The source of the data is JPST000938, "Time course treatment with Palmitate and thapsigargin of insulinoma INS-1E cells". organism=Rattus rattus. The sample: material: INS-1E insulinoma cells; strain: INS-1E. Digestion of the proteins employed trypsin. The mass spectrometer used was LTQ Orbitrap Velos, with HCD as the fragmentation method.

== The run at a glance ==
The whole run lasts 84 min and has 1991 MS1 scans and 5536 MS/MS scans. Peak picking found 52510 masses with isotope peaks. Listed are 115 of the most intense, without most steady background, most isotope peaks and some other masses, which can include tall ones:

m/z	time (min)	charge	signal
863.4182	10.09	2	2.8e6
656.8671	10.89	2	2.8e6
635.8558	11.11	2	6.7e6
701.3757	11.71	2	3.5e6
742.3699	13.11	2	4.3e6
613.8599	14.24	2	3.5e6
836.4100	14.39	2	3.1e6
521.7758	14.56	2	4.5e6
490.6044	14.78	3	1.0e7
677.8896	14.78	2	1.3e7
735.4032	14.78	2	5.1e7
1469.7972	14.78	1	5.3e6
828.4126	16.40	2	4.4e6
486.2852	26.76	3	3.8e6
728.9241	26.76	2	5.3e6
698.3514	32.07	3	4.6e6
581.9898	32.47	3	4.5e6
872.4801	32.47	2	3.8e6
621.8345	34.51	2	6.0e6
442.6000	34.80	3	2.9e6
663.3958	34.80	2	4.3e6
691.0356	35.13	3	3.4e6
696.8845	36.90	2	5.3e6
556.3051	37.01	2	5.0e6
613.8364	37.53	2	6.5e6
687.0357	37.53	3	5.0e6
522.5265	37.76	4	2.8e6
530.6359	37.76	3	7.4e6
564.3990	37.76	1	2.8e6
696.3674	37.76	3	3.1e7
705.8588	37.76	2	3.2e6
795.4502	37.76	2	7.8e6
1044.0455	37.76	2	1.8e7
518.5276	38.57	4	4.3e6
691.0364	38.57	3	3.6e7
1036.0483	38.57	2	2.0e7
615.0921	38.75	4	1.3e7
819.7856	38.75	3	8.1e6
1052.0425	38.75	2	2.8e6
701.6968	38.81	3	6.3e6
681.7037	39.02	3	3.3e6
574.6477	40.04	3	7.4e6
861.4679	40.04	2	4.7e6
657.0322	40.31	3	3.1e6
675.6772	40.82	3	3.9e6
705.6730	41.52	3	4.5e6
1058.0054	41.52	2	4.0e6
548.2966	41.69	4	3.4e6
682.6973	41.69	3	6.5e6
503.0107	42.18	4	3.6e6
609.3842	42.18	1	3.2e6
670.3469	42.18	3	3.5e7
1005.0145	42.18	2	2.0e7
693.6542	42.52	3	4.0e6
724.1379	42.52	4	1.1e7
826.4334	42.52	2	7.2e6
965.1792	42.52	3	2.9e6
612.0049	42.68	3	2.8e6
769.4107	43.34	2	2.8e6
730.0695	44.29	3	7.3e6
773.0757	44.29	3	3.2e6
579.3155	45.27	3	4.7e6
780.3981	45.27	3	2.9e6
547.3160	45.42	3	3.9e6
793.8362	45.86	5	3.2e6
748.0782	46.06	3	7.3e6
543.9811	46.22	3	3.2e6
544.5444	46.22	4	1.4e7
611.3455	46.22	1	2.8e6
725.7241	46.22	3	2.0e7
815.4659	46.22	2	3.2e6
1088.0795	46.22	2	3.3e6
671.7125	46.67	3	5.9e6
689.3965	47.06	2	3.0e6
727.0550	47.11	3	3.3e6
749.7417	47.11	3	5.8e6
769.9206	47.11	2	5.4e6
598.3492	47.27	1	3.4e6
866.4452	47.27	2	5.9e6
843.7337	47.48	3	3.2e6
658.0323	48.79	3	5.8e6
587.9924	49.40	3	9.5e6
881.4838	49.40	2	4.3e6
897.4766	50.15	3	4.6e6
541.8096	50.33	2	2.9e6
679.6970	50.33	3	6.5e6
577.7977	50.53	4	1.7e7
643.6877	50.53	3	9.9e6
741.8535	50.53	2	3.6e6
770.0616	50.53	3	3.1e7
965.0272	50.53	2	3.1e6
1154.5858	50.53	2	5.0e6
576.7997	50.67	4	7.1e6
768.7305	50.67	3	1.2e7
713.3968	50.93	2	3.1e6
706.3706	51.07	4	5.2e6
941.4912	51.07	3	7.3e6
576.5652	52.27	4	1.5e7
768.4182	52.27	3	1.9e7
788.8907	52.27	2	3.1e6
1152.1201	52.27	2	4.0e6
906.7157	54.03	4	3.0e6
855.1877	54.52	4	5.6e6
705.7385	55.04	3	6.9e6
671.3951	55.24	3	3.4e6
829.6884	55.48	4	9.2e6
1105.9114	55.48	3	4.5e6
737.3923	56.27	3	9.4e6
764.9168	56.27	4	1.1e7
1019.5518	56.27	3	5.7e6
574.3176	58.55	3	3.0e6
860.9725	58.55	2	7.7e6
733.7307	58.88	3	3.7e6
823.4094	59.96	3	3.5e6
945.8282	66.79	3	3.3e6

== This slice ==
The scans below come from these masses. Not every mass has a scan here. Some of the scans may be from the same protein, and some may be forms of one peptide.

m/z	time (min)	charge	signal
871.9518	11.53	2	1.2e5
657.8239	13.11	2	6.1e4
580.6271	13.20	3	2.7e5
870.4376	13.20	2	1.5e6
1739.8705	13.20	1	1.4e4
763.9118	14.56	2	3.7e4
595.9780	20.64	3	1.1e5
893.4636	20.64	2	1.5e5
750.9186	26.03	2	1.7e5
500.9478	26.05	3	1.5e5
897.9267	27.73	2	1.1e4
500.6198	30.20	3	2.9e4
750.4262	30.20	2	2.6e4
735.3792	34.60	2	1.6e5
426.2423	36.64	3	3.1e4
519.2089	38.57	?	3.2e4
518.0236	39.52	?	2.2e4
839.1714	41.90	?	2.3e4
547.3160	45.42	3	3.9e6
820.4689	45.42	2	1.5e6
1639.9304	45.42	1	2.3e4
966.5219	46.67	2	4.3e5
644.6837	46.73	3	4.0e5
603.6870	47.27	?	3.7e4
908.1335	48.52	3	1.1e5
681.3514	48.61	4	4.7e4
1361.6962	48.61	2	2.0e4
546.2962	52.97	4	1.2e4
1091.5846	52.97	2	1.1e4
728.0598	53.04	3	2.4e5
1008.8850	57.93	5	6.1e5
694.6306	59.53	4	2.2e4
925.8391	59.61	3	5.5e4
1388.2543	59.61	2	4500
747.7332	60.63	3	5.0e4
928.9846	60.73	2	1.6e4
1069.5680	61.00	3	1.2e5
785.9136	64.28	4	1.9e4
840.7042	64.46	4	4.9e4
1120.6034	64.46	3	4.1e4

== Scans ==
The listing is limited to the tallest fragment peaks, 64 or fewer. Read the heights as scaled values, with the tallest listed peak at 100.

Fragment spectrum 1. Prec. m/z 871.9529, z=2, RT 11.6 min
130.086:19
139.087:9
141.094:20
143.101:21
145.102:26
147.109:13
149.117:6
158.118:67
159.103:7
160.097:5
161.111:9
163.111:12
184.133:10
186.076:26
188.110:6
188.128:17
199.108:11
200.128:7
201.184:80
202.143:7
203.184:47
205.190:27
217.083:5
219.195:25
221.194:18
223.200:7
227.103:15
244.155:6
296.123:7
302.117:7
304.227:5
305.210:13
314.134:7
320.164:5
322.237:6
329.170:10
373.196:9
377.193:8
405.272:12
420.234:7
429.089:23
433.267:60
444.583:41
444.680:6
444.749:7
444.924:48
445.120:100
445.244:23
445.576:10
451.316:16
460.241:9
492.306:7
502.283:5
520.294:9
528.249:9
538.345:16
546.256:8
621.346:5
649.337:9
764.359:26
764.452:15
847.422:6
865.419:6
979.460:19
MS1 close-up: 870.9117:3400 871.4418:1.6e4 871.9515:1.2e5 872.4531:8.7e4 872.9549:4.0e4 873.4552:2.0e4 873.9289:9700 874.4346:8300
Fragment ions:
y1	451.316
y2	538.345
y4	764.452
b1	433.267
b2	520.294
b3	649.337
b4	764.359
b5	865.419
b6	979.460
b2-H2O	502.283
b5-H2O	847.422
a1	405.272
a2	492.306
a3	621.346
whole tag	305.210
Suggested sequence: (+304.21)-QSEDTNPESK(+304.21) [99%]
Protein: Luc7-like protein (Luc7l3, D3ZFB2, Rattus norvegicus)

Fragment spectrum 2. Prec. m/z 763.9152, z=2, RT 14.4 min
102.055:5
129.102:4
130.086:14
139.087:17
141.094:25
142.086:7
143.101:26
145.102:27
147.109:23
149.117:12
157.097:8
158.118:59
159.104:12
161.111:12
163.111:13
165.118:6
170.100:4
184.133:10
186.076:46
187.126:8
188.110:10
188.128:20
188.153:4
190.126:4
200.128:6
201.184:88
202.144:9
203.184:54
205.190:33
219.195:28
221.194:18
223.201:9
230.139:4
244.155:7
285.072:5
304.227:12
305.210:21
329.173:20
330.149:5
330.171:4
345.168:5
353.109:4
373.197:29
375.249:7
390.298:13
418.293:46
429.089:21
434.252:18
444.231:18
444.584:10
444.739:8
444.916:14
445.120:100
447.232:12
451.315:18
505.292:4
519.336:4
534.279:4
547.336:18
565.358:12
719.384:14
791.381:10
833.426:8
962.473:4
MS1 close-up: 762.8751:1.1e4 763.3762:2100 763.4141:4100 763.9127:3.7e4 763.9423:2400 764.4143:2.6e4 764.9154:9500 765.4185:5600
Fragment ions:
y1	451.315
y2	565.358
b1	418.293
b2	547.336
b4	719.384
b5	833.426
b6	962.473
a1	390.298
a2	519.336
imm. E	102.055
whole tag	305.210
Suggested sequence: (+304.21)-IEGDNENK(+304.21) [90%]
Protein: RNA-binding protein FXR1 (Fxr1, Q5XI81, Rattus norvegicus)

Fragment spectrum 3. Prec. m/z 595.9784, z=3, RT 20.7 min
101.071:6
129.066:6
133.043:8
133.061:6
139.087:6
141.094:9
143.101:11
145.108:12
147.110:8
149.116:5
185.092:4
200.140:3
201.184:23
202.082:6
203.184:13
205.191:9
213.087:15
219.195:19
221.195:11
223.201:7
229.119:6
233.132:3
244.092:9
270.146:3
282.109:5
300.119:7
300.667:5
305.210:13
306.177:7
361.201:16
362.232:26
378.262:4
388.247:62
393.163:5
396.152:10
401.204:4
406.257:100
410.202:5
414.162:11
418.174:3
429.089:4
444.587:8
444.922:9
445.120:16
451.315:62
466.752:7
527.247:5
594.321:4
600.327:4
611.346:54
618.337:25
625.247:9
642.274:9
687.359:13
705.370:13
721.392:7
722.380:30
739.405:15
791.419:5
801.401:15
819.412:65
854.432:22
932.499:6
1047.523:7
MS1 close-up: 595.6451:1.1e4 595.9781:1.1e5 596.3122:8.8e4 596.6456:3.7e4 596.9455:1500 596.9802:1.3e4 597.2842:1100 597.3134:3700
Fragment ions:
y1	451.315
y2	611.346
y2++	306.177
y3	739.405
y4	854.432
b1	406.257
b3	618.337
b4	705.370
b5	819.412
b6	932.499
b7	1047.523
y2-NH3	594.321
y3-H2O	721.392
y3-NH3	722.380
b3-H2O	600.327
b4-H2O	687.359
b5-H2O	801.401
a1	378.262
a5	791.419
int. PD-CO	185.092
int. SN	202.082
int. PD	213.087
int. LD	229.119
int. DQ	244.092
int. PDS-H2O	282.109
int. PDS	300.119
int. PDSN	414.162
int. PDSNL	527.247
int. PDSNLD	642.274
imm. Q	101.071
imm. C(cam)	133.043
whole tag	305.210
Suggested sequence: (+304.21)-TPDSNLDQC(+57.02)K(+304.21) [99%]
Protein: High affinity cationic amino acid transporter 1 (Slc7a1, P30823, Rattus norvegicus)

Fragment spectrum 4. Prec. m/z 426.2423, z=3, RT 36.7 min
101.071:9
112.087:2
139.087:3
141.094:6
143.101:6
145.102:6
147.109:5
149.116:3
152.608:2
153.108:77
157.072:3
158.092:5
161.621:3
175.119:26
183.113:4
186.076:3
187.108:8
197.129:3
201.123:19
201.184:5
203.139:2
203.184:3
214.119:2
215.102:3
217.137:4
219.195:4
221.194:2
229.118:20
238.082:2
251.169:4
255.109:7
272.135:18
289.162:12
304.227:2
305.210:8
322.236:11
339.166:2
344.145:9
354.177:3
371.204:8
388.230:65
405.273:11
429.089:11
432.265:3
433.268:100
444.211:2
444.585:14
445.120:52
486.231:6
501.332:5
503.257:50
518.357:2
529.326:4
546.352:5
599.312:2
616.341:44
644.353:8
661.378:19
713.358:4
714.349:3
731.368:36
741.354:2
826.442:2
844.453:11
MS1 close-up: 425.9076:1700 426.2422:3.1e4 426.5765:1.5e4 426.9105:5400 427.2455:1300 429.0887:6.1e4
Fragment ions:
y1	175.119
y2	289.162
y3	388.230
y4	503.257
y5	616.341
y6	731.368
y7	844.453
b1	433.268
b2	546.352
b3	661.378
y1-NH3	158.092
y2-NH3	272.135
y3-NH3	371.204
y4-NH3	486.231
y5-NH3	599.312
y6-H2O	713.358
y7-H2O	826.442
b2-NH3	529.326
b3-NH3	644.353
a1	405.273
a2	518.357
int. DV-CO	187.108
int. ID-CO	201.123
int. VN	214.119
int. DV	215.102
int. ID	229.118
int. DLD	344.145
imm. Q	101.071
imm. R-NH3	112.087
whole tag	305.210
y6-H2O M+1	714.349
Suggested sequence: (+304.21)-QIDLDVNR [99%]
Protein: USP6 N-terminal-like protein (Usp6nl, A0A8I6AXD4, Rattus norvegicus)

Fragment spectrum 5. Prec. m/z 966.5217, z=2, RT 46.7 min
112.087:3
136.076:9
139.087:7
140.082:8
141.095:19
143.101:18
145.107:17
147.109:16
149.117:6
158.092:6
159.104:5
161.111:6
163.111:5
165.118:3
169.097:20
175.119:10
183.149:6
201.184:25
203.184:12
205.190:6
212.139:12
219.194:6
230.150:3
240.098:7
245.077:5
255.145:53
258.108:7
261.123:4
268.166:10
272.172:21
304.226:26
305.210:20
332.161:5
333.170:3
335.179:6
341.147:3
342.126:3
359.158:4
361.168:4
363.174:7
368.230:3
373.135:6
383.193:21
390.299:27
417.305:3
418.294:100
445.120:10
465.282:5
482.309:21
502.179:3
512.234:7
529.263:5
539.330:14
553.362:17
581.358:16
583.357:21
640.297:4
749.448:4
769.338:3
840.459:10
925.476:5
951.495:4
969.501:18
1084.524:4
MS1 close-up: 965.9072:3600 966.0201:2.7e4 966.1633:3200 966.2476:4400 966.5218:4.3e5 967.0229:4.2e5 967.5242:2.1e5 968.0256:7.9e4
Fragment ions:
y1	175.119
y2	272.172
y4	482.309
y5	583.357
y7	840.459
y8	969.501
y9	1084.524
b1	418.294
b2	581.358
b4	749.448
y1-NH3	158.092
y2-NH3	255.145
y3-NH3	368.230
y4-NH3	465.282
y8-H2O	951.495
a1	390.299
a2	553.362
int. PA	169.097
int. EQ-H2O	240.098
int. DE	245.077
int. EQ	258.108
int. YP	261.123
int. PAV	268.166
int. YPA	332.161
int. QET-H2O	341.147
int. QET	359.158
int. DEQ	373.135
int. PAVD	383.193
int. DEQE	502.179
int. PAVDE	512.234
int. PAVDEQ	640.297
imm. R-NH3	112.087
imm. Y	136.076
whole tag	305.210
Suggested sequence: (+304.21)-LYPAVDEQETPLPR [99%]
Protein: RAN binding protein 9 (Ranbp9, A0A8I5Y176, Rattus norvegicus)

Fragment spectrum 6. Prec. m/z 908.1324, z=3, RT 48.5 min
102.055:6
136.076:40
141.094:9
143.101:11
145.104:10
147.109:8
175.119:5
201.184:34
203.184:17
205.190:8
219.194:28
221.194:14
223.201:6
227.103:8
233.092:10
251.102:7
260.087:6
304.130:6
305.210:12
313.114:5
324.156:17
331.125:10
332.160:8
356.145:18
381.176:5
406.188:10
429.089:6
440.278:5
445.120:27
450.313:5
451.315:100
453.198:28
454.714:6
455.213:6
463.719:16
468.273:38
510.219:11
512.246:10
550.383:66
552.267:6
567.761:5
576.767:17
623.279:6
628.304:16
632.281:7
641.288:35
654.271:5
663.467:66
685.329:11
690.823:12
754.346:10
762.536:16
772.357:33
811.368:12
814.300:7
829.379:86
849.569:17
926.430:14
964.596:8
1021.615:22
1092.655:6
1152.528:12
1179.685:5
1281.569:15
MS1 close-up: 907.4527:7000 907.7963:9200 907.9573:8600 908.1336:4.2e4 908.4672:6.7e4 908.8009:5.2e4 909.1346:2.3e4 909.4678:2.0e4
Fragment ions:
y1	451.315
y2	550.383
y3	663.467
y4	762.536
y5	849.569
y6	964.596
y7	1021.615
y8	1092.655
y9	1179.685
b1	468.273
b2	628.304
b3	685.329
b4	772.357
b5	829.379
b6	926.430
b8	1152.528
b9	1281.569
b4-H2O	754.346
b5-H2O	811.368
a1	440.278
int. PE	227.103
int. YS-H2O	233.092
int. YS	251.102
int. GDS	260.087
int. PPE	324.156
int. SAGD	331.125
int. PEE	356.145
int. GPPE	381.176
int. PPEE	453.198
int. PEEV	455.213
int. PPEEV	552.267
imm. E	102.055
imm. Y	136.076
whole tag	305.210
Suggested sequence: (+304.21)-YC(+57.02)GSGPPEEVYSAGDSVLVK(+304.21) [99%]
Protein: Metalloendopeptidase (Bmp1, F1M798, Rattus norvegicus)

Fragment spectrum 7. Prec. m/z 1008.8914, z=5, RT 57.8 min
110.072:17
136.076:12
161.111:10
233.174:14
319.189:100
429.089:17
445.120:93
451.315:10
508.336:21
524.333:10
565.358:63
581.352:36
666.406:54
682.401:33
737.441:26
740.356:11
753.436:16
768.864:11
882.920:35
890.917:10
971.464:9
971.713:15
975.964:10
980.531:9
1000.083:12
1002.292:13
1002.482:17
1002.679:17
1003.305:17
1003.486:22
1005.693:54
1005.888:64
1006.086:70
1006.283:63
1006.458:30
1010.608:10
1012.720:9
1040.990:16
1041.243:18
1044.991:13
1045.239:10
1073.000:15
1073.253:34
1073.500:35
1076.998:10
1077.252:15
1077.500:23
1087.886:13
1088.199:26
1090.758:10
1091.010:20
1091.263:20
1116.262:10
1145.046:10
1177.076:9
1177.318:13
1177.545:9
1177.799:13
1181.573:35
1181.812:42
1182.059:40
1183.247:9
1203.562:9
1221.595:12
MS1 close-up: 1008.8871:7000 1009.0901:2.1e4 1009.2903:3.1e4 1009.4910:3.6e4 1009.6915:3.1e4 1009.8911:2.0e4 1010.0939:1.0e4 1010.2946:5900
Fragment ions: nothing assigned
Suggested sequence: none found

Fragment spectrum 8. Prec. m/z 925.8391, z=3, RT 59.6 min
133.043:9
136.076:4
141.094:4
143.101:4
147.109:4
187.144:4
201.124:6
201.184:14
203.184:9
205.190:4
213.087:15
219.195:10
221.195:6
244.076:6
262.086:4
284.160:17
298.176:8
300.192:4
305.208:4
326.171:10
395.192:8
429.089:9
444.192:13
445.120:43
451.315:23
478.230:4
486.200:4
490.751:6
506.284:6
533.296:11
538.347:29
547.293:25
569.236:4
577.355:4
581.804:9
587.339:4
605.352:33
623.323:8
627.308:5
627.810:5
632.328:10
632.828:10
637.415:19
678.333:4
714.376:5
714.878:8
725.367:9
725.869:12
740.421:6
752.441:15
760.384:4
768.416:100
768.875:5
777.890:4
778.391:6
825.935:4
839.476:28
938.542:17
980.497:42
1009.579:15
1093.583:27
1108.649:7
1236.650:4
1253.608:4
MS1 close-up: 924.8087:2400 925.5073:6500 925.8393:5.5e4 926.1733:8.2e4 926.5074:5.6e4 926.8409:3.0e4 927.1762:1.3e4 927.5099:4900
Fragment ions:
y1	451.315
y2	538.347
y3	637.415
y4	752.441
y5	839.476
y6	938.542
y7	1009.579
y8	1108.649
b3	506.284
b4	605.352
b5	768.416
b7	980.497
b8	1093.583
b9	1253.608
b4-H2O	587.339
a4	577.355
a5	740.421
int. IS	201.124
int. PD	213.087
int. C(+57.02)T-H2O	244.076
int. C(+57.02)T	262.086
int. SLV	300.192
int. PDI	326.171
int. PDIC(+57.02)	486.200
imm. C(cam)	133.043
imm. Y	136.076
whole tag	305.208
Suggested sequence: (+304.21)-GGSVYPDIC(+57.02)TISLVAVSDVSK(+304.21) [99%]
Protein: Protein arginine N-methyltransferase 3 (Prmt3, O70467, Rattus norvegicus)

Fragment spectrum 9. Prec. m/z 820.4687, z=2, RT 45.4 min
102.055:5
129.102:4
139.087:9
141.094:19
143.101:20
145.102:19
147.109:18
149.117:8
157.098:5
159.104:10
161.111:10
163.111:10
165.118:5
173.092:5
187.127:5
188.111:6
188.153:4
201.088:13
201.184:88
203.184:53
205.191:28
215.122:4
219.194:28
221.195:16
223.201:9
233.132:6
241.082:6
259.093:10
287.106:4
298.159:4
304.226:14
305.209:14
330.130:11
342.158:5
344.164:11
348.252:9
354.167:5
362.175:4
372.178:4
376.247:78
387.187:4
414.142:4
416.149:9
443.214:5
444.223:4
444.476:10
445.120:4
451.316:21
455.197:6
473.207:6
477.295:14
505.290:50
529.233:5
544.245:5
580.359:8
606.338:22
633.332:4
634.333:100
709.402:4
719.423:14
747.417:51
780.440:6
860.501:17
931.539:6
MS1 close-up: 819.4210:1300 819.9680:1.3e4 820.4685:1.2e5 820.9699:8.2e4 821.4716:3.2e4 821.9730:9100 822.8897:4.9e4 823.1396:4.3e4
Fragment ions:
y1	451.316
y2	580.359
y3	709.402
y4	780.440
b1	376.247
b2	505.290
b3	634.333
b4	747.417
b5	860.501
b6	931.539
a1	348.252
a2	477.295
a3	606.338
a4	719.423
int. AEE	330.130
int. EEL-H2O	354.167
int. EEL	372.178
int. LAEE	443.214
imm. E	102.055
whole tag	305.209
Suggested sequence: (+304.21)-AEELLAEEK(+304.21) [99%]
Protein: Dynamin-1-like protein (Dnm1l, O35303, Rattus norvegicus)

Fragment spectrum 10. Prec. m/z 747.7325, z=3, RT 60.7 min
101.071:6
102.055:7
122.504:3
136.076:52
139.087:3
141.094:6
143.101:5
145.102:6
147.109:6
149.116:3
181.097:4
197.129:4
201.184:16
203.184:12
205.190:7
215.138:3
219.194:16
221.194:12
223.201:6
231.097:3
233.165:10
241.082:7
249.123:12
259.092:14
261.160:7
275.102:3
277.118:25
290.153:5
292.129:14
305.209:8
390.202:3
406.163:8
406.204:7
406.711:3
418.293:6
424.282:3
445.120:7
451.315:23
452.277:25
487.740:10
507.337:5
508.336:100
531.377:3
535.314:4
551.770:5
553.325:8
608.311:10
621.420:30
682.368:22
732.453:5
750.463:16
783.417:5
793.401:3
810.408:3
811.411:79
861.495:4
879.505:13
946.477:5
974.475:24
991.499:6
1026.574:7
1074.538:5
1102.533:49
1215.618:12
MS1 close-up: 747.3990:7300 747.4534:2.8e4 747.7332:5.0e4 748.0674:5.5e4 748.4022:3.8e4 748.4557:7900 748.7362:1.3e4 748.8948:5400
Fragment ions:
y1	451.315
y2	508.336
y3	621.420
y4	750.463
y5	879.505
y6	1026.574
b1	452.277
b2	553.325
b3	682.368
b4	811.411
b5	974.475
b6	1102.533
b7	1215.618
y4-H2O	732.453
y5-H2O	861.495
b2-H2O	535.314
b4-H2O	793.401
a1	424.282
a4	783.417
a5	946.477
a6	1074.538
int. TE	231.097
int. LF-CO	233.165
int. EE-H2O	241.082
int. FE-CO	249.123
int. EE	259.092
int. LF	261.160
int. FE	277.118
int. YQ	292.129
int. LFE	390.202
int. FEE	406.163
imm. Q	101.071
imm. E	102.055
imm. Y	136.076
whole tag	305.209
Suggested sequence: (+304.21)-FTEEYQLFEELGK(+304.21) [99%]
Protein: Calcium/calmodulin-dependent protein kinase type II subunit alpha (Camk2a, P11275, Rattus norvegicus)

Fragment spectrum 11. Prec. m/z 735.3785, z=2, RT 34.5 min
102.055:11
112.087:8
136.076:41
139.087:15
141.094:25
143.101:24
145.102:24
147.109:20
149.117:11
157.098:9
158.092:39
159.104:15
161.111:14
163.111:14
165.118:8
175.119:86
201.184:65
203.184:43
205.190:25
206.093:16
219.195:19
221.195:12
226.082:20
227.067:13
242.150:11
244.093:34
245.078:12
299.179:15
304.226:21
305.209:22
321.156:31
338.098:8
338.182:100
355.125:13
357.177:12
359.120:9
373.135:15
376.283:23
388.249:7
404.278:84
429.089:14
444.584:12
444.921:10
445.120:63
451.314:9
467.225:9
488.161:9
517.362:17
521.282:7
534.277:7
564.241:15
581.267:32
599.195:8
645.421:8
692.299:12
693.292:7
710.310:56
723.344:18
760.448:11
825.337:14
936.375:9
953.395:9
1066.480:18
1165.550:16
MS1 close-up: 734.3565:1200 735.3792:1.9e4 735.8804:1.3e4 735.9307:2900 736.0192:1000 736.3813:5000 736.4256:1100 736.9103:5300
Fragment ions:
y1	175.119
y2	338.182
y3	467.225
y4	581.267
y5	710.310
y6	825.337
y7	953.395
y8	1066.480
b1	404.278
b2	517.362
b3	645.421
b4	760.448
y1-NH3	158.092
y2-NH3	321.156
y4-NH3	564.241
y5-H2O	692.299
y7-NH3	936.375
a1	376.283
int. DE-H2O	227.067
int. LQ	242.150
int. QD	244.093
int. DE	245.078
int. QDE-H2O	355.125
int. LQD	357.177
int. DEN	359.120
int. QDE	373.135
int. DENE	488.161
imm. E	102.055
imm. R-NH3	112.087
imm. Y	136.076
whole tag	305.209
y5-H2O M+1	693.292
Suggested sequence: (+304.21)-VLQDENEYR [99%]
Protein: Non-SMC condensin I complex, subunit G (Ncapg, D3ZD72, Rattus norvegicus)

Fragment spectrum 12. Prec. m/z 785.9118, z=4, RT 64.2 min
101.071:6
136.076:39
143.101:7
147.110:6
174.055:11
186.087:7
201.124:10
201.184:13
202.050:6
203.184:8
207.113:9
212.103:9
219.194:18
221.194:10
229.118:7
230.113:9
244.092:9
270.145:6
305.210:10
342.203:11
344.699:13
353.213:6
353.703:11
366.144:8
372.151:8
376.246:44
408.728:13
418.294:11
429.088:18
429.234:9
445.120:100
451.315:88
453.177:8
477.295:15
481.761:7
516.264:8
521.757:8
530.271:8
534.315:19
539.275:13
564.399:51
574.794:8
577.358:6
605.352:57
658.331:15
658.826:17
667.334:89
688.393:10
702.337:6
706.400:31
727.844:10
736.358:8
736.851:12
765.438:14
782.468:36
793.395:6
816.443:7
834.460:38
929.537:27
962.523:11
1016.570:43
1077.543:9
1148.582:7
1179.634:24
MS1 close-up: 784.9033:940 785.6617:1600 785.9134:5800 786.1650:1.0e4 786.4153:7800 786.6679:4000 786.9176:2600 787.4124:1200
Fragment ions: nothing assigned
Suggested sequence: unassigned

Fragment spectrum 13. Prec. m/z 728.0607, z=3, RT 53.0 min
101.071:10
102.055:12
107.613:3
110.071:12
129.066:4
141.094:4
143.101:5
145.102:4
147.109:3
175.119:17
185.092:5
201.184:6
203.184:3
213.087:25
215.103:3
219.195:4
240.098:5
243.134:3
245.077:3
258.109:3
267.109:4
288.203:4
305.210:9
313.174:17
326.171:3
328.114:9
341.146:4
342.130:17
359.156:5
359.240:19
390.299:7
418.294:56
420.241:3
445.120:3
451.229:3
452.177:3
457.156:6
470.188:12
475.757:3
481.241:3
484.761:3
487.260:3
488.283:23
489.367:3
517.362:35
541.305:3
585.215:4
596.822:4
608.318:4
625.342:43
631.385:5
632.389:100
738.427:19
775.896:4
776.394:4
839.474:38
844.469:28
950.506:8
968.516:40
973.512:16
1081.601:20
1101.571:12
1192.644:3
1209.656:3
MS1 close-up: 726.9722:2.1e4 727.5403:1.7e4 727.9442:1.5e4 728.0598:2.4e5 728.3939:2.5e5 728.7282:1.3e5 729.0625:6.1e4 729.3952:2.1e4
Fragment ions:
y1	175.119
y2	288.203
y3	359.240
y4	488.283
y5	625.342
y5++	313.174
y6	738.427
y7	839.474
y7++	420.241
y8	968.516
y8++	484.761
y9	1081.601
y9++	541.305
y10	1209.656
y13++	775.896
b1	418.294
b2	517.362
b3	632.389
b5	844.469
b6	973.512
b7	1101.571
y5-NH3	608.318
y8-H2O	950.506
y8-H2O++	475.757
y10-NH3++	596.822
a1	390.299
a2	489.367
int. DP-CO	185.092
int. DP	213.087
int. VD	215.103
int. EQ-H2O	240.098
int. LE	243.134
int. DE	245.077
int. EQ	258.109
int. HE	267.109
int. DPD	328.114
int. PDE	342.130
int. LHEA	451.229
int. DPDE	457.156
int. PDEQ	470.188
int. ETLH	481.241
imm. Q	101.071
imm. E	102.055
imm. H	110.071
whole tag	305.210
y13++ M+1	776.394
Suggested sequence: (+304.21)-IVDPDEQLETLHEALR [99%]
Protein: N-chimaerin (Chn1, P30337, Rattus norvegicus)

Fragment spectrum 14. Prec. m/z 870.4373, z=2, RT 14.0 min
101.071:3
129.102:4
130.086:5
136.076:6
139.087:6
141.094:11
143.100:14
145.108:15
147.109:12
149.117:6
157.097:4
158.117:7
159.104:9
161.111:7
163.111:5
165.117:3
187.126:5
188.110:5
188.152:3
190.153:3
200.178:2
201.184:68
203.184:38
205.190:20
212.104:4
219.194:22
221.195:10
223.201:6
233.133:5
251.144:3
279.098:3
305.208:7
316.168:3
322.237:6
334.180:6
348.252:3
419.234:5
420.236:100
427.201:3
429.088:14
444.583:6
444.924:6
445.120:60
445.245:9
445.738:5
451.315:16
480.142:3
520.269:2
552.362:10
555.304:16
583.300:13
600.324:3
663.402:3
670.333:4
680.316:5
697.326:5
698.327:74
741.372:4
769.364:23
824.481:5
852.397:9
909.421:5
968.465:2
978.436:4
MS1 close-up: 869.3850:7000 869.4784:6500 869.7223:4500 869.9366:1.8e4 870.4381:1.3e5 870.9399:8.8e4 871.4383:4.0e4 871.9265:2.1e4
Fragment ions:
y1	451.315
y2	552.362
y5	824.481
b1	420.236
b2	583.300
b3	698.327
b4	769.364
y3-NH3	663.402
b3-H2O	680.316
b5-CH4SO	852.397
b6-CH4SO	909.421
a2	555.304
a3	670.333
a4	741.372
imm. Q	101.071
imm. Y	136.076
whole tag	305.208
Suggested sequence: (+304.21)-DYDAM(+15.99)GSQTK(+304.21) [99%]
Protein: RuvB-like helicase (Ruvbl2, A0A8I6AAZ0, Rattus norvegicus)

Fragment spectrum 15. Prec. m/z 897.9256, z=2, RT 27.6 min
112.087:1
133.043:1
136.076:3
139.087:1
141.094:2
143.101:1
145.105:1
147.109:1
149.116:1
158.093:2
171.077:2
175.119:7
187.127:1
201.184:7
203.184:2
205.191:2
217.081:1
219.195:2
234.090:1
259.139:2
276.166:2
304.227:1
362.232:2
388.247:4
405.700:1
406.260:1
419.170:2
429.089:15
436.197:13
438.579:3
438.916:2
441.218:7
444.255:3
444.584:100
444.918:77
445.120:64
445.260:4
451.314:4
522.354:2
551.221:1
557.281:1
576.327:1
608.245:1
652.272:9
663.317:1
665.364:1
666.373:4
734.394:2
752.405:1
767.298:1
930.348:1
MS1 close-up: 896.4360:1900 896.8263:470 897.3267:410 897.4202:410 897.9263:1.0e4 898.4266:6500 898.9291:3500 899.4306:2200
Fragment ions:
y1	175.119
y2	276.166
y3	436.197
y4	551.221
y5	652.272
y6	767.298
y7	930.348
b1	406.260
b4	665.364
b5	752.405
y1-NH3	158.093
y2-NH3	259.139
y3-NH3	419.170
b3-H2O	576.327
b5-H2O	734.394
imm. R-NH3	112.087
imm. C(cam)	133.043
imm. Y	136.076
Suggested sequence: (+304.21)-TTSASLYDTDC(+57.02)TR [90%]
Protein: Ccdc186 (Ccdc186, A0ABZ3NNW6, Rattus norvegicus)

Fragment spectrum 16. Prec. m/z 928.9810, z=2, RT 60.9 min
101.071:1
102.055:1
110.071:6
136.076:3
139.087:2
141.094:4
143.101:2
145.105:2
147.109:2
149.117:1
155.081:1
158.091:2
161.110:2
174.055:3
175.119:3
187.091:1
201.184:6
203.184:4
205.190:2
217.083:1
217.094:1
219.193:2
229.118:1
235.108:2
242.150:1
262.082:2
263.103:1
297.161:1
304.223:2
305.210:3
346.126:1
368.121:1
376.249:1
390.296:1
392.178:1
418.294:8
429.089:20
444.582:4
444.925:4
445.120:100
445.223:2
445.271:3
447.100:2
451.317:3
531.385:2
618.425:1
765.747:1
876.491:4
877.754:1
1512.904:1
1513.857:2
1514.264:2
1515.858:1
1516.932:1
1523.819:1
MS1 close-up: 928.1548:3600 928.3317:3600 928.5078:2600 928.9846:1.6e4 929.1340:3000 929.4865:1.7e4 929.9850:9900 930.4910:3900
Fragment ions: nothing assigned
Suggested sequence: no peptide assigned

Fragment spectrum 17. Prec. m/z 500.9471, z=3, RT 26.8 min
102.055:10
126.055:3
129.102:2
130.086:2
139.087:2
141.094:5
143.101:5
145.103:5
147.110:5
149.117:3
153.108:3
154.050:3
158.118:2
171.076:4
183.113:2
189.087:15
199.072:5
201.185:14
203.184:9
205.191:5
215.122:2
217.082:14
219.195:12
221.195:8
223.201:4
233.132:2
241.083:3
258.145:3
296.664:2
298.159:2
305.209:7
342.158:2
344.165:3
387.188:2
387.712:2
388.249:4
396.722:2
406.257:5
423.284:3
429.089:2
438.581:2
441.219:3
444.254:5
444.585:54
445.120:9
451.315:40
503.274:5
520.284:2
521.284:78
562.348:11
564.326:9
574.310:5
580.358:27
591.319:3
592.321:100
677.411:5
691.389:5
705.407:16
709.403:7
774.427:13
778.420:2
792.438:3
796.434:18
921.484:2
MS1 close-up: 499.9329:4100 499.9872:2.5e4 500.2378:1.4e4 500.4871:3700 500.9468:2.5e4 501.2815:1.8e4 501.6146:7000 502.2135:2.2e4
Fragment ions:
y1	451.315
y2	580.358
y3	709.403
y4	796.434
b1	406.257
b2	521.284
b3	592.321
b4	705.407
b5	792.438
b6	921.484
y2-H2O	562.348
y3-H2O	691.389
y4-H2O	778.420
b2-H2O	503.274
b3-H2O	574.310
b5-H2O	774.427
a3	564.326
a4	677.411
int. SE-CO	189.087
int. SE-H2O	199.072
int. SE	217.082
int. DAIS	387.188
imm. E	102.055
whole tag	305.209
Suggested sequence: (+304.21)-TDAISEEK(+304.21) [99%]
Protein: small monomeric GTPase (Sar1a, A0A8I5ZTV6, Rattus norvegicus)

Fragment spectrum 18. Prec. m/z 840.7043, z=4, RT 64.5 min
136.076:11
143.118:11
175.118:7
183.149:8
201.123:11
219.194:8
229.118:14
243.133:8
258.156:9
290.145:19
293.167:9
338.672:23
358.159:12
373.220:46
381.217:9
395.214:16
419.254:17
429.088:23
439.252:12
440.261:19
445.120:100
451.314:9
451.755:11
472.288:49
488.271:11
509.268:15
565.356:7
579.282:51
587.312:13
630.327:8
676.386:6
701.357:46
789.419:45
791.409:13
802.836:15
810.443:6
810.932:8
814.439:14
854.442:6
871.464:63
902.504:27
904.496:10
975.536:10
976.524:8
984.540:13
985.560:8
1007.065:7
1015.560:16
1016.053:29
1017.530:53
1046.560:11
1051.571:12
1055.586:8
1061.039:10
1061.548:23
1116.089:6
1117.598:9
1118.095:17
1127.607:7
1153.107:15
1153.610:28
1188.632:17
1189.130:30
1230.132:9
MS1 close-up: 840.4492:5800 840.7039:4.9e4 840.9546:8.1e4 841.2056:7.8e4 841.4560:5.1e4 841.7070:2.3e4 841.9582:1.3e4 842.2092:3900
Fragment ions:
y1	175.118
y3	373.220
y4	472.288
y5	587.312
y6	701.357
y7	814.439
y8	871.464
y9	984.540
y10	1055.586
y15++	810.443
y19++	1015.560
b1	419.254
b2	579.282
b4	789.419
b5	902.504
b6	1017.530
b16++	1061.039
b17++	1117.598
b18++	1153.107
b19++	1188.632
y2-H2O	258.156
y8-NH3	854.442
int. SL	201.123
int. ID	229.118
int. LE	243.133
int. DLE	358.159
int. PLID	439.252
y15++ M+1	810.932
y9 M+1	985.560
y19++ M+1	1016.053
b16++ M+1	1061.548
b17++ M+1	1118.095
b18++ M+1	1153.610
b19++ M+1	1189.130
Suggested sequence: (+304.21)-NC(+57.02)PLIDLEAPSLLHQDLAALGINDVPTR [99%]
Protein: Nondiscriminating glutamyl-tRNA synthetase EARS2, mitochondrial (Ears2, M0RAI4, Rattus norvegicus)

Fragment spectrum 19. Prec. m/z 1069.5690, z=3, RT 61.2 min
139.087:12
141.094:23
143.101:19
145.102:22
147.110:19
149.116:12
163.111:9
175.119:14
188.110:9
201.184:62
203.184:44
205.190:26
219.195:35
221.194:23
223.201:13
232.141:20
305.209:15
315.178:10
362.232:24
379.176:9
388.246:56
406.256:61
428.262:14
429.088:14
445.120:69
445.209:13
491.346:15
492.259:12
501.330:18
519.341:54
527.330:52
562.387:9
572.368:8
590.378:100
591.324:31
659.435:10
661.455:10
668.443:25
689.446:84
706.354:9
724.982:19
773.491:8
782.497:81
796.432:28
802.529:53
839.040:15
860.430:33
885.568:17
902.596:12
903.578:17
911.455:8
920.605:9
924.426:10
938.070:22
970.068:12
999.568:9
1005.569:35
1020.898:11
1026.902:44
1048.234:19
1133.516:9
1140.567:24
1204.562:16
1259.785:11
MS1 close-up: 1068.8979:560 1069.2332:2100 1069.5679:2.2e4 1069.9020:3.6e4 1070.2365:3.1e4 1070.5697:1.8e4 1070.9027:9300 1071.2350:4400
Fragment ions:
y1	175.119
y2	232.141
y3	379.176
y4	492.259
y5	591.324
y6	706.354
b1	406.256
b2	519.341
b3	590.378
b4	689.446
b5	802.529
b6	903.578
b7++	668.443
b8++	724.982
b9++	782.497
b10++	839.040
y3-CH4SO	315.178
y4-CH4SO	428.262
y5-CH4SO	527.330
b2-H2O	501.330
b3-H2O	572.368
b6-H2O	885.568
b7-H2O++	659.435
b9-H2O++	773.491
a2	491.346
a3	562.387
a4	661.455
precursor-CH4SO+++	1048.234
whole tag	305.209
Suggested sequence: (+304.21)-TLAVITK(+304.21)LDLMDAGTDAM(+31.99)DVLM(+15.99)GR [80%] or other [20%]
Protein: Dynamin-1-like protein (Dnm1l, O35303, Rattus norvegicus), if the peptide is right

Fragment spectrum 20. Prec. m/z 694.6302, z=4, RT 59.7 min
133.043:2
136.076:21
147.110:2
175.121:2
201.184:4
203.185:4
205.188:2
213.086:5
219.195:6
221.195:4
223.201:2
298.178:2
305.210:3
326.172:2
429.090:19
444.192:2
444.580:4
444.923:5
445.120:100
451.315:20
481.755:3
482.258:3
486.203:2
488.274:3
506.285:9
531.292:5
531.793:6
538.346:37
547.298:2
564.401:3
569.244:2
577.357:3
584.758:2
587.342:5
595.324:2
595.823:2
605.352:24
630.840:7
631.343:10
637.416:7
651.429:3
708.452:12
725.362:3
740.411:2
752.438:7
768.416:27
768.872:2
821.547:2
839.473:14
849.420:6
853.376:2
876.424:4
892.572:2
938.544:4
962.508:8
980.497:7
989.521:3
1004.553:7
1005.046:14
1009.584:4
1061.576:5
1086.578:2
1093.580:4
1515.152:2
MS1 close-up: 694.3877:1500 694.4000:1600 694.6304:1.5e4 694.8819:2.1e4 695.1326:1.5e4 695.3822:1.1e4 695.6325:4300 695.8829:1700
The same neutral mass as scan 8, in a different charge state and at about the same time. Shared peaks include that scan's b8, y1, y2, y3, y4, y5, y6 and y7.
Fragment ions:
y1	451.315
y2	538.346
y3	637.416
y4	752.438
y5	839.473
y6	938.544
y7	1009.584
y16++	1004.553
b3	506.285
b4	605.352
b5	768.416
b7	980.497
b8	1093.580
b3-H2O	488.274
b4-H2O	587.342
a4	577.357
a5	740.411
int. PD	213.086
int. PDI	326.172
int. PDIC(+57.02)	486.203
imm. C(cam)	133.043
imm. Y	136.076
whole tag	305.210
y16++ M+1	1005.046
Suggested sequence: (+304.21)-GGSVYPDIC(+57.02)TISLVAVSDVSK(+304.21) [99%]
Protein: Protein arginine N-methyltransferase 3 (Prmt3, O70467, Rattus norvegicus)

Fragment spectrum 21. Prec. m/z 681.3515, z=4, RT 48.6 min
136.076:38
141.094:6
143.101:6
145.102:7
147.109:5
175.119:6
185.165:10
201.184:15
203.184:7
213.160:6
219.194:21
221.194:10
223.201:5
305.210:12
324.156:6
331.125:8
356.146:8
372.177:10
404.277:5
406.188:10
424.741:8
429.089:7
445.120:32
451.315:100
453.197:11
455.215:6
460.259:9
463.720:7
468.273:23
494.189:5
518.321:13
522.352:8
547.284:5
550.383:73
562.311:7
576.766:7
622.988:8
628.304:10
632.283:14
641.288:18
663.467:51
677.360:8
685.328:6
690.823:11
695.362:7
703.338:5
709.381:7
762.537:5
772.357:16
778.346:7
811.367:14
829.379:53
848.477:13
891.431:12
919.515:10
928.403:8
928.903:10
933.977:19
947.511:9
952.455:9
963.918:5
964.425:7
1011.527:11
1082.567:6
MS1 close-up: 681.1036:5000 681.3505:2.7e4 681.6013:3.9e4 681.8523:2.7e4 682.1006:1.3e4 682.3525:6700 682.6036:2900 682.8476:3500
The same neutral mass as scan 6, at another charge and at about the same time. Recurring here: scan 6's b2, b3, b4, b5, y1, y2, y3 and y4.
Fragment ions:
y1	451.315
y2	550.383
y3	663.467
y4	762.537
y15++	947.511
b1	468.273
b2	628.304
b3	685.328
b4	772.357
b5	829.379
b5-H2O	811.367
int. VL-CO	185.165
int. VL	213.160
int. PPE	324.156
int. SAGD	331.125
int. PEE	356.146
int. PPEE	453.197
int. PEEV	455.215
imm. Y	136.076
whole tag	305.210
Suggested sequence: (+304.21)-YC(+57.02)GSGPPEEVYSAGDSVLVK(+304.21) [90%]
Protein: Metalloendopeptidase (Bmp1, F1M798, Rattus norvegicus)

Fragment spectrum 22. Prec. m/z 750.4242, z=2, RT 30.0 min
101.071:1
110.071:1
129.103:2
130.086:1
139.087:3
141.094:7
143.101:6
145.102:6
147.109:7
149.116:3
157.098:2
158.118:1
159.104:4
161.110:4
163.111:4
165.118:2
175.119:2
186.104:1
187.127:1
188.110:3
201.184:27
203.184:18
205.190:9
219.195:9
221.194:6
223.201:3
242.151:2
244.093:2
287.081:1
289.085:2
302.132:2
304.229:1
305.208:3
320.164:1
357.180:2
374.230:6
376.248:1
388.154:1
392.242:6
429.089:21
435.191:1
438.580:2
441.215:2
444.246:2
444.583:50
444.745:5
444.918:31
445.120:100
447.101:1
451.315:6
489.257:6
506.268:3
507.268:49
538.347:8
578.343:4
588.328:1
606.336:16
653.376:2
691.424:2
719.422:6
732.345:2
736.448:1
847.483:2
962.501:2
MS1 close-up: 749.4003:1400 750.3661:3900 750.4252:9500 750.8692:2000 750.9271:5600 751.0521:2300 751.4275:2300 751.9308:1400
Fragment ions:
y1	451.315
y2	538.347
y3	653.376
b1	392.242
b2	507.268
b3	606.336
b4	719.422
b5	847.483
b6	962.501
b2-H2O	489.257
b3-H2O	588.328
a3	578.343
a4	691.424
int. LQD	357.180
imm. Q	101.071
whole tag	305.208
Suggested sequence: (+304.21)-SDVLQDSK(+304.21) [99%]
Protein: Mediator of RNA polymerase II transcription subunit 17 (Med17, D4ABU0, Rattus norvegicus)

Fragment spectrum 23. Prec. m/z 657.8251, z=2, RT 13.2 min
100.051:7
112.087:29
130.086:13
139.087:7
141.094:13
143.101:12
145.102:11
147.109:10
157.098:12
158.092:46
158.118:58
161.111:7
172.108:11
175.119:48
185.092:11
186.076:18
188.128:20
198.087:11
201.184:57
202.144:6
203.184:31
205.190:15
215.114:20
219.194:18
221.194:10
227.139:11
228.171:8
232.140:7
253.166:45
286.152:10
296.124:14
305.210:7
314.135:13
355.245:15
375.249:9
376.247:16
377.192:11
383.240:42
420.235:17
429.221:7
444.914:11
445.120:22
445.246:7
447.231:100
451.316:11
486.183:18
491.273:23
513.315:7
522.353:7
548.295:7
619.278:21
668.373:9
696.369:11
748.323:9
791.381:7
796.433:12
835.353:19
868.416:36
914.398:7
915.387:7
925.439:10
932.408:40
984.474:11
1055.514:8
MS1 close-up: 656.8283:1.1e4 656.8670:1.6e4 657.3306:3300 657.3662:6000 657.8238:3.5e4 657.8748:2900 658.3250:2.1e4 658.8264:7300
Fragment ions:
y1	175.119
y2	232.140
y5	447.231
y7	619.278
y8	748.323
y9	835.353
y10	932.408
b2	227.139
b3	383.240
b6	696.369
b8	868.416
b9	925.439
y1-NH3	158.092
y2-NH3	215.114
y3-NH3	286.152
y5-H2O	429.221
y10-H2O	914.398
y10-NH3	915.387
a3	355.245
a6	668.373
int. PS-CO	157.098
int. PS	185.092
int. PSE-H2O	296.124
int. PSE	314.135
int. PSEGD	486.183
imm. R-NH3	112.087
Suggested sequence: (+42.01)-ALRPSEGDGSAGR [99%]
Protein: TBC1 domain family member 20 (Tbc1d20, F7EVY6, Rattus norvegicus)

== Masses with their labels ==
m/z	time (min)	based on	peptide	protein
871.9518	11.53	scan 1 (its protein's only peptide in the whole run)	(+304.21)-QSEDTNPESK(+304.21)	Luc7l3 (rests on one peptide)
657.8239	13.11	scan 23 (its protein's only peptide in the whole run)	(+42.01)-ALRPSEGDGSAGR	Tbc1d20 (rests on one peptide)
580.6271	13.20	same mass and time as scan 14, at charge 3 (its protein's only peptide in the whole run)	(+304.21)-DYDAM(+15.99)GSQTK(+304.21)	Ruvbl2 (rests on one peptide)
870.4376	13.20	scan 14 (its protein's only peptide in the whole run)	(+304.21)-DYDAM(+15.99)GSQTK(+304.21)	Ruvbl2 (rests on one peptide)
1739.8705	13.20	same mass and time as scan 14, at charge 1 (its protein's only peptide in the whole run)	(+304.21)-DYDAM(+15.99)GSQTK(+304.21)	Ruvbl2 (rests on one peptide)
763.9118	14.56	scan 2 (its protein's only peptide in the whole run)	(+304.21)-IEGDNENK(+304.21)	Fxr1 (rests on one peptide)
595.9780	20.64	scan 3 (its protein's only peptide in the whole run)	(+304.21)-TPDSNLDQC(+57.02)K(+304.21)	Slc7a1 (rests on one peptide)
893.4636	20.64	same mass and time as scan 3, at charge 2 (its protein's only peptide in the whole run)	(+304.21)-TPDSNLDQC(+57.02)K(+304.21)	Slc7a1 (rests on one peptide)
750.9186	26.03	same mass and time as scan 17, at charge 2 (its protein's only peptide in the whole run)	(+304.21)-TDAISEEK(+304.21)	Sar1a (rests on one peptide)
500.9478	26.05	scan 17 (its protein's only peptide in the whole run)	(+304.21)-TDAISEEK(+304.21)	Sar1a (rests on one peptide)
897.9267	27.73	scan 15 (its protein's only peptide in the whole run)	(+304.21)-TTSASLYDTDC(+57.02)TR	Ccdc186 (rests on one peptide)
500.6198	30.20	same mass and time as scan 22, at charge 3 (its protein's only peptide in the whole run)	(+304.21)-SDVLQDSK(+304.21)	Med17 (rests on one peptide)
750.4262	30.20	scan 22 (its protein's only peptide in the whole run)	(+304.21)-SDVLQDSK(+304.21)	Med17 (rests on one peptide)
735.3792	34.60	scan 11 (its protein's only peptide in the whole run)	(+304.21)-VLQDENEYR	Ncapg (rests on one peptide)
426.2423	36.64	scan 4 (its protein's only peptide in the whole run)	(+304.21)-QIDLDVNR	Usp6nl (rests on one peptide)
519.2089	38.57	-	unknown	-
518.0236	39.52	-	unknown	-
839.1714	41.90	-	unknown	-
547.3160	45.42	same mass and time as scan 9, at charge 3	(+304.21)-AEELLAEEK(+304.21)	Dnm1l
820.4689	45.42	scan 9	(+304.21)-AEELLAEEK(+304.21)	Dnm1l
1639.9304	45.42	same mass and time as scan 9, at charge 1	(+304.21)-AEELLAEEK(+304.21)	Dnm1l
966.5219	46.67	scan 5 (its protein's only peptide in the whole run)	(+304.21)-LYPAVDEQETPLPR	Ranbp9 (rests on one peptide)
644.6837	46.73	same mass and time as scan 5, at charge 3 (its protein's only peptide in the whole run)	(+304.21)-LYPAVDEQETPLPR	Ranbp9 (rests on one peptide)
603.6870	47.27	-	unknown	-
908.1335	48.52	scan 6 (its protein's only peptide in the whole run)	(+304.21)-YC(+57.02)GSGPPEEVYSAGDSVLVK(+304.21)	Bmp1 (rests on one peptide)
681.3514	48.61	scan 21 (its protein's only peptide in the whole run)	(+304.21)-YC(+57.02)GSGPPEEVYSAGDSVLVK(+304.21)	Bmp1 (rests on one peptide)
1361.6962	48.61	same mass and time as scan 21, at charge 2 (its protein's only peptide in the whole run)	(+304.21)-YC(+57.02)GSGPPEEVYSAGDSVLVK(+304.21)	Bmp1 (rests on one peptide)
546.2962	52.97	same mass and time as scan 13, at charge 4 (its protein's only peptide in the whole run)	(+304.21)-IVDPDEQLETLHEALR	Chn1 (rests on one peptide)
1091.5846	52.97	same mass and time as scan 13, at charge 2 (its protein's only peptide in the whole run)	(+304.21)-IVDPDEQLETLHEALR	Chn1 (rests on one peptide)
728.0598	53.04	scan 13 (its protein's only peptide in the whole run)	(+304.21)-IVDPDEQLETLHEALR	Chn1 (rests on one peptide)
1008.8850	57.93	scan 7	unknown	-
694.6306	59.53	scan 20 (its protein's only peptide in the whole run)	(+304.21)-GGSVYPDIC(+57.02)TISLVAVSDVSK(+304.21)	Prmt3 (rests on one peptide)
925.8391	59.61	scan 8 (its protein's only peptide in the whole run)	(+304.21)-GGSVYPDIC(+57.02)TISLVAVSDVSK(+304.21)	Prmt3 (rests on one peptide)
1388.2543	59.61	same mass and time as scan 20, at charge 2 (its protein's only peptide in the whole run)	(+304.21)-GGSVYPDIC(+57.02)TISLVAVSDVSK(+304.21)	Prmt3 (rests on one peptide)
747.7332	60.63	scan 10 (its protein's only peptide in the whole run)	(+304.21)-FTEEYQLFEELGK(+304.21)	Camk2a (rests on one peptide)
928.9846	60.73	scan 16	unknown	-
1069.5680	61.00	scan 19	(+304.21)-TLAVITK(+304.21)LDLMDAGTDAM(+31.99)DVLM(+15.99)GR (uncertain)	Dnm1l, if the peptide is right
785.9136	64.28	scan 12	unknown	-
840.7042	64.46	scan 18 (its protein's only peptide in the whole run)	(+304.21)-NC(+57.02)PLIDLEAPSLLHQDLAALGINDVPTR	Ears2 (rests on one peptide)
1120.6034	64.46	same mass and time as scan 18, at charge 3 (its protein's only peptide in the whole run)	(+304.21)-NC(+57.02)PLIDLEAPSLLHQDLAALGINDVPTR	Ears2 (rests on one peptide)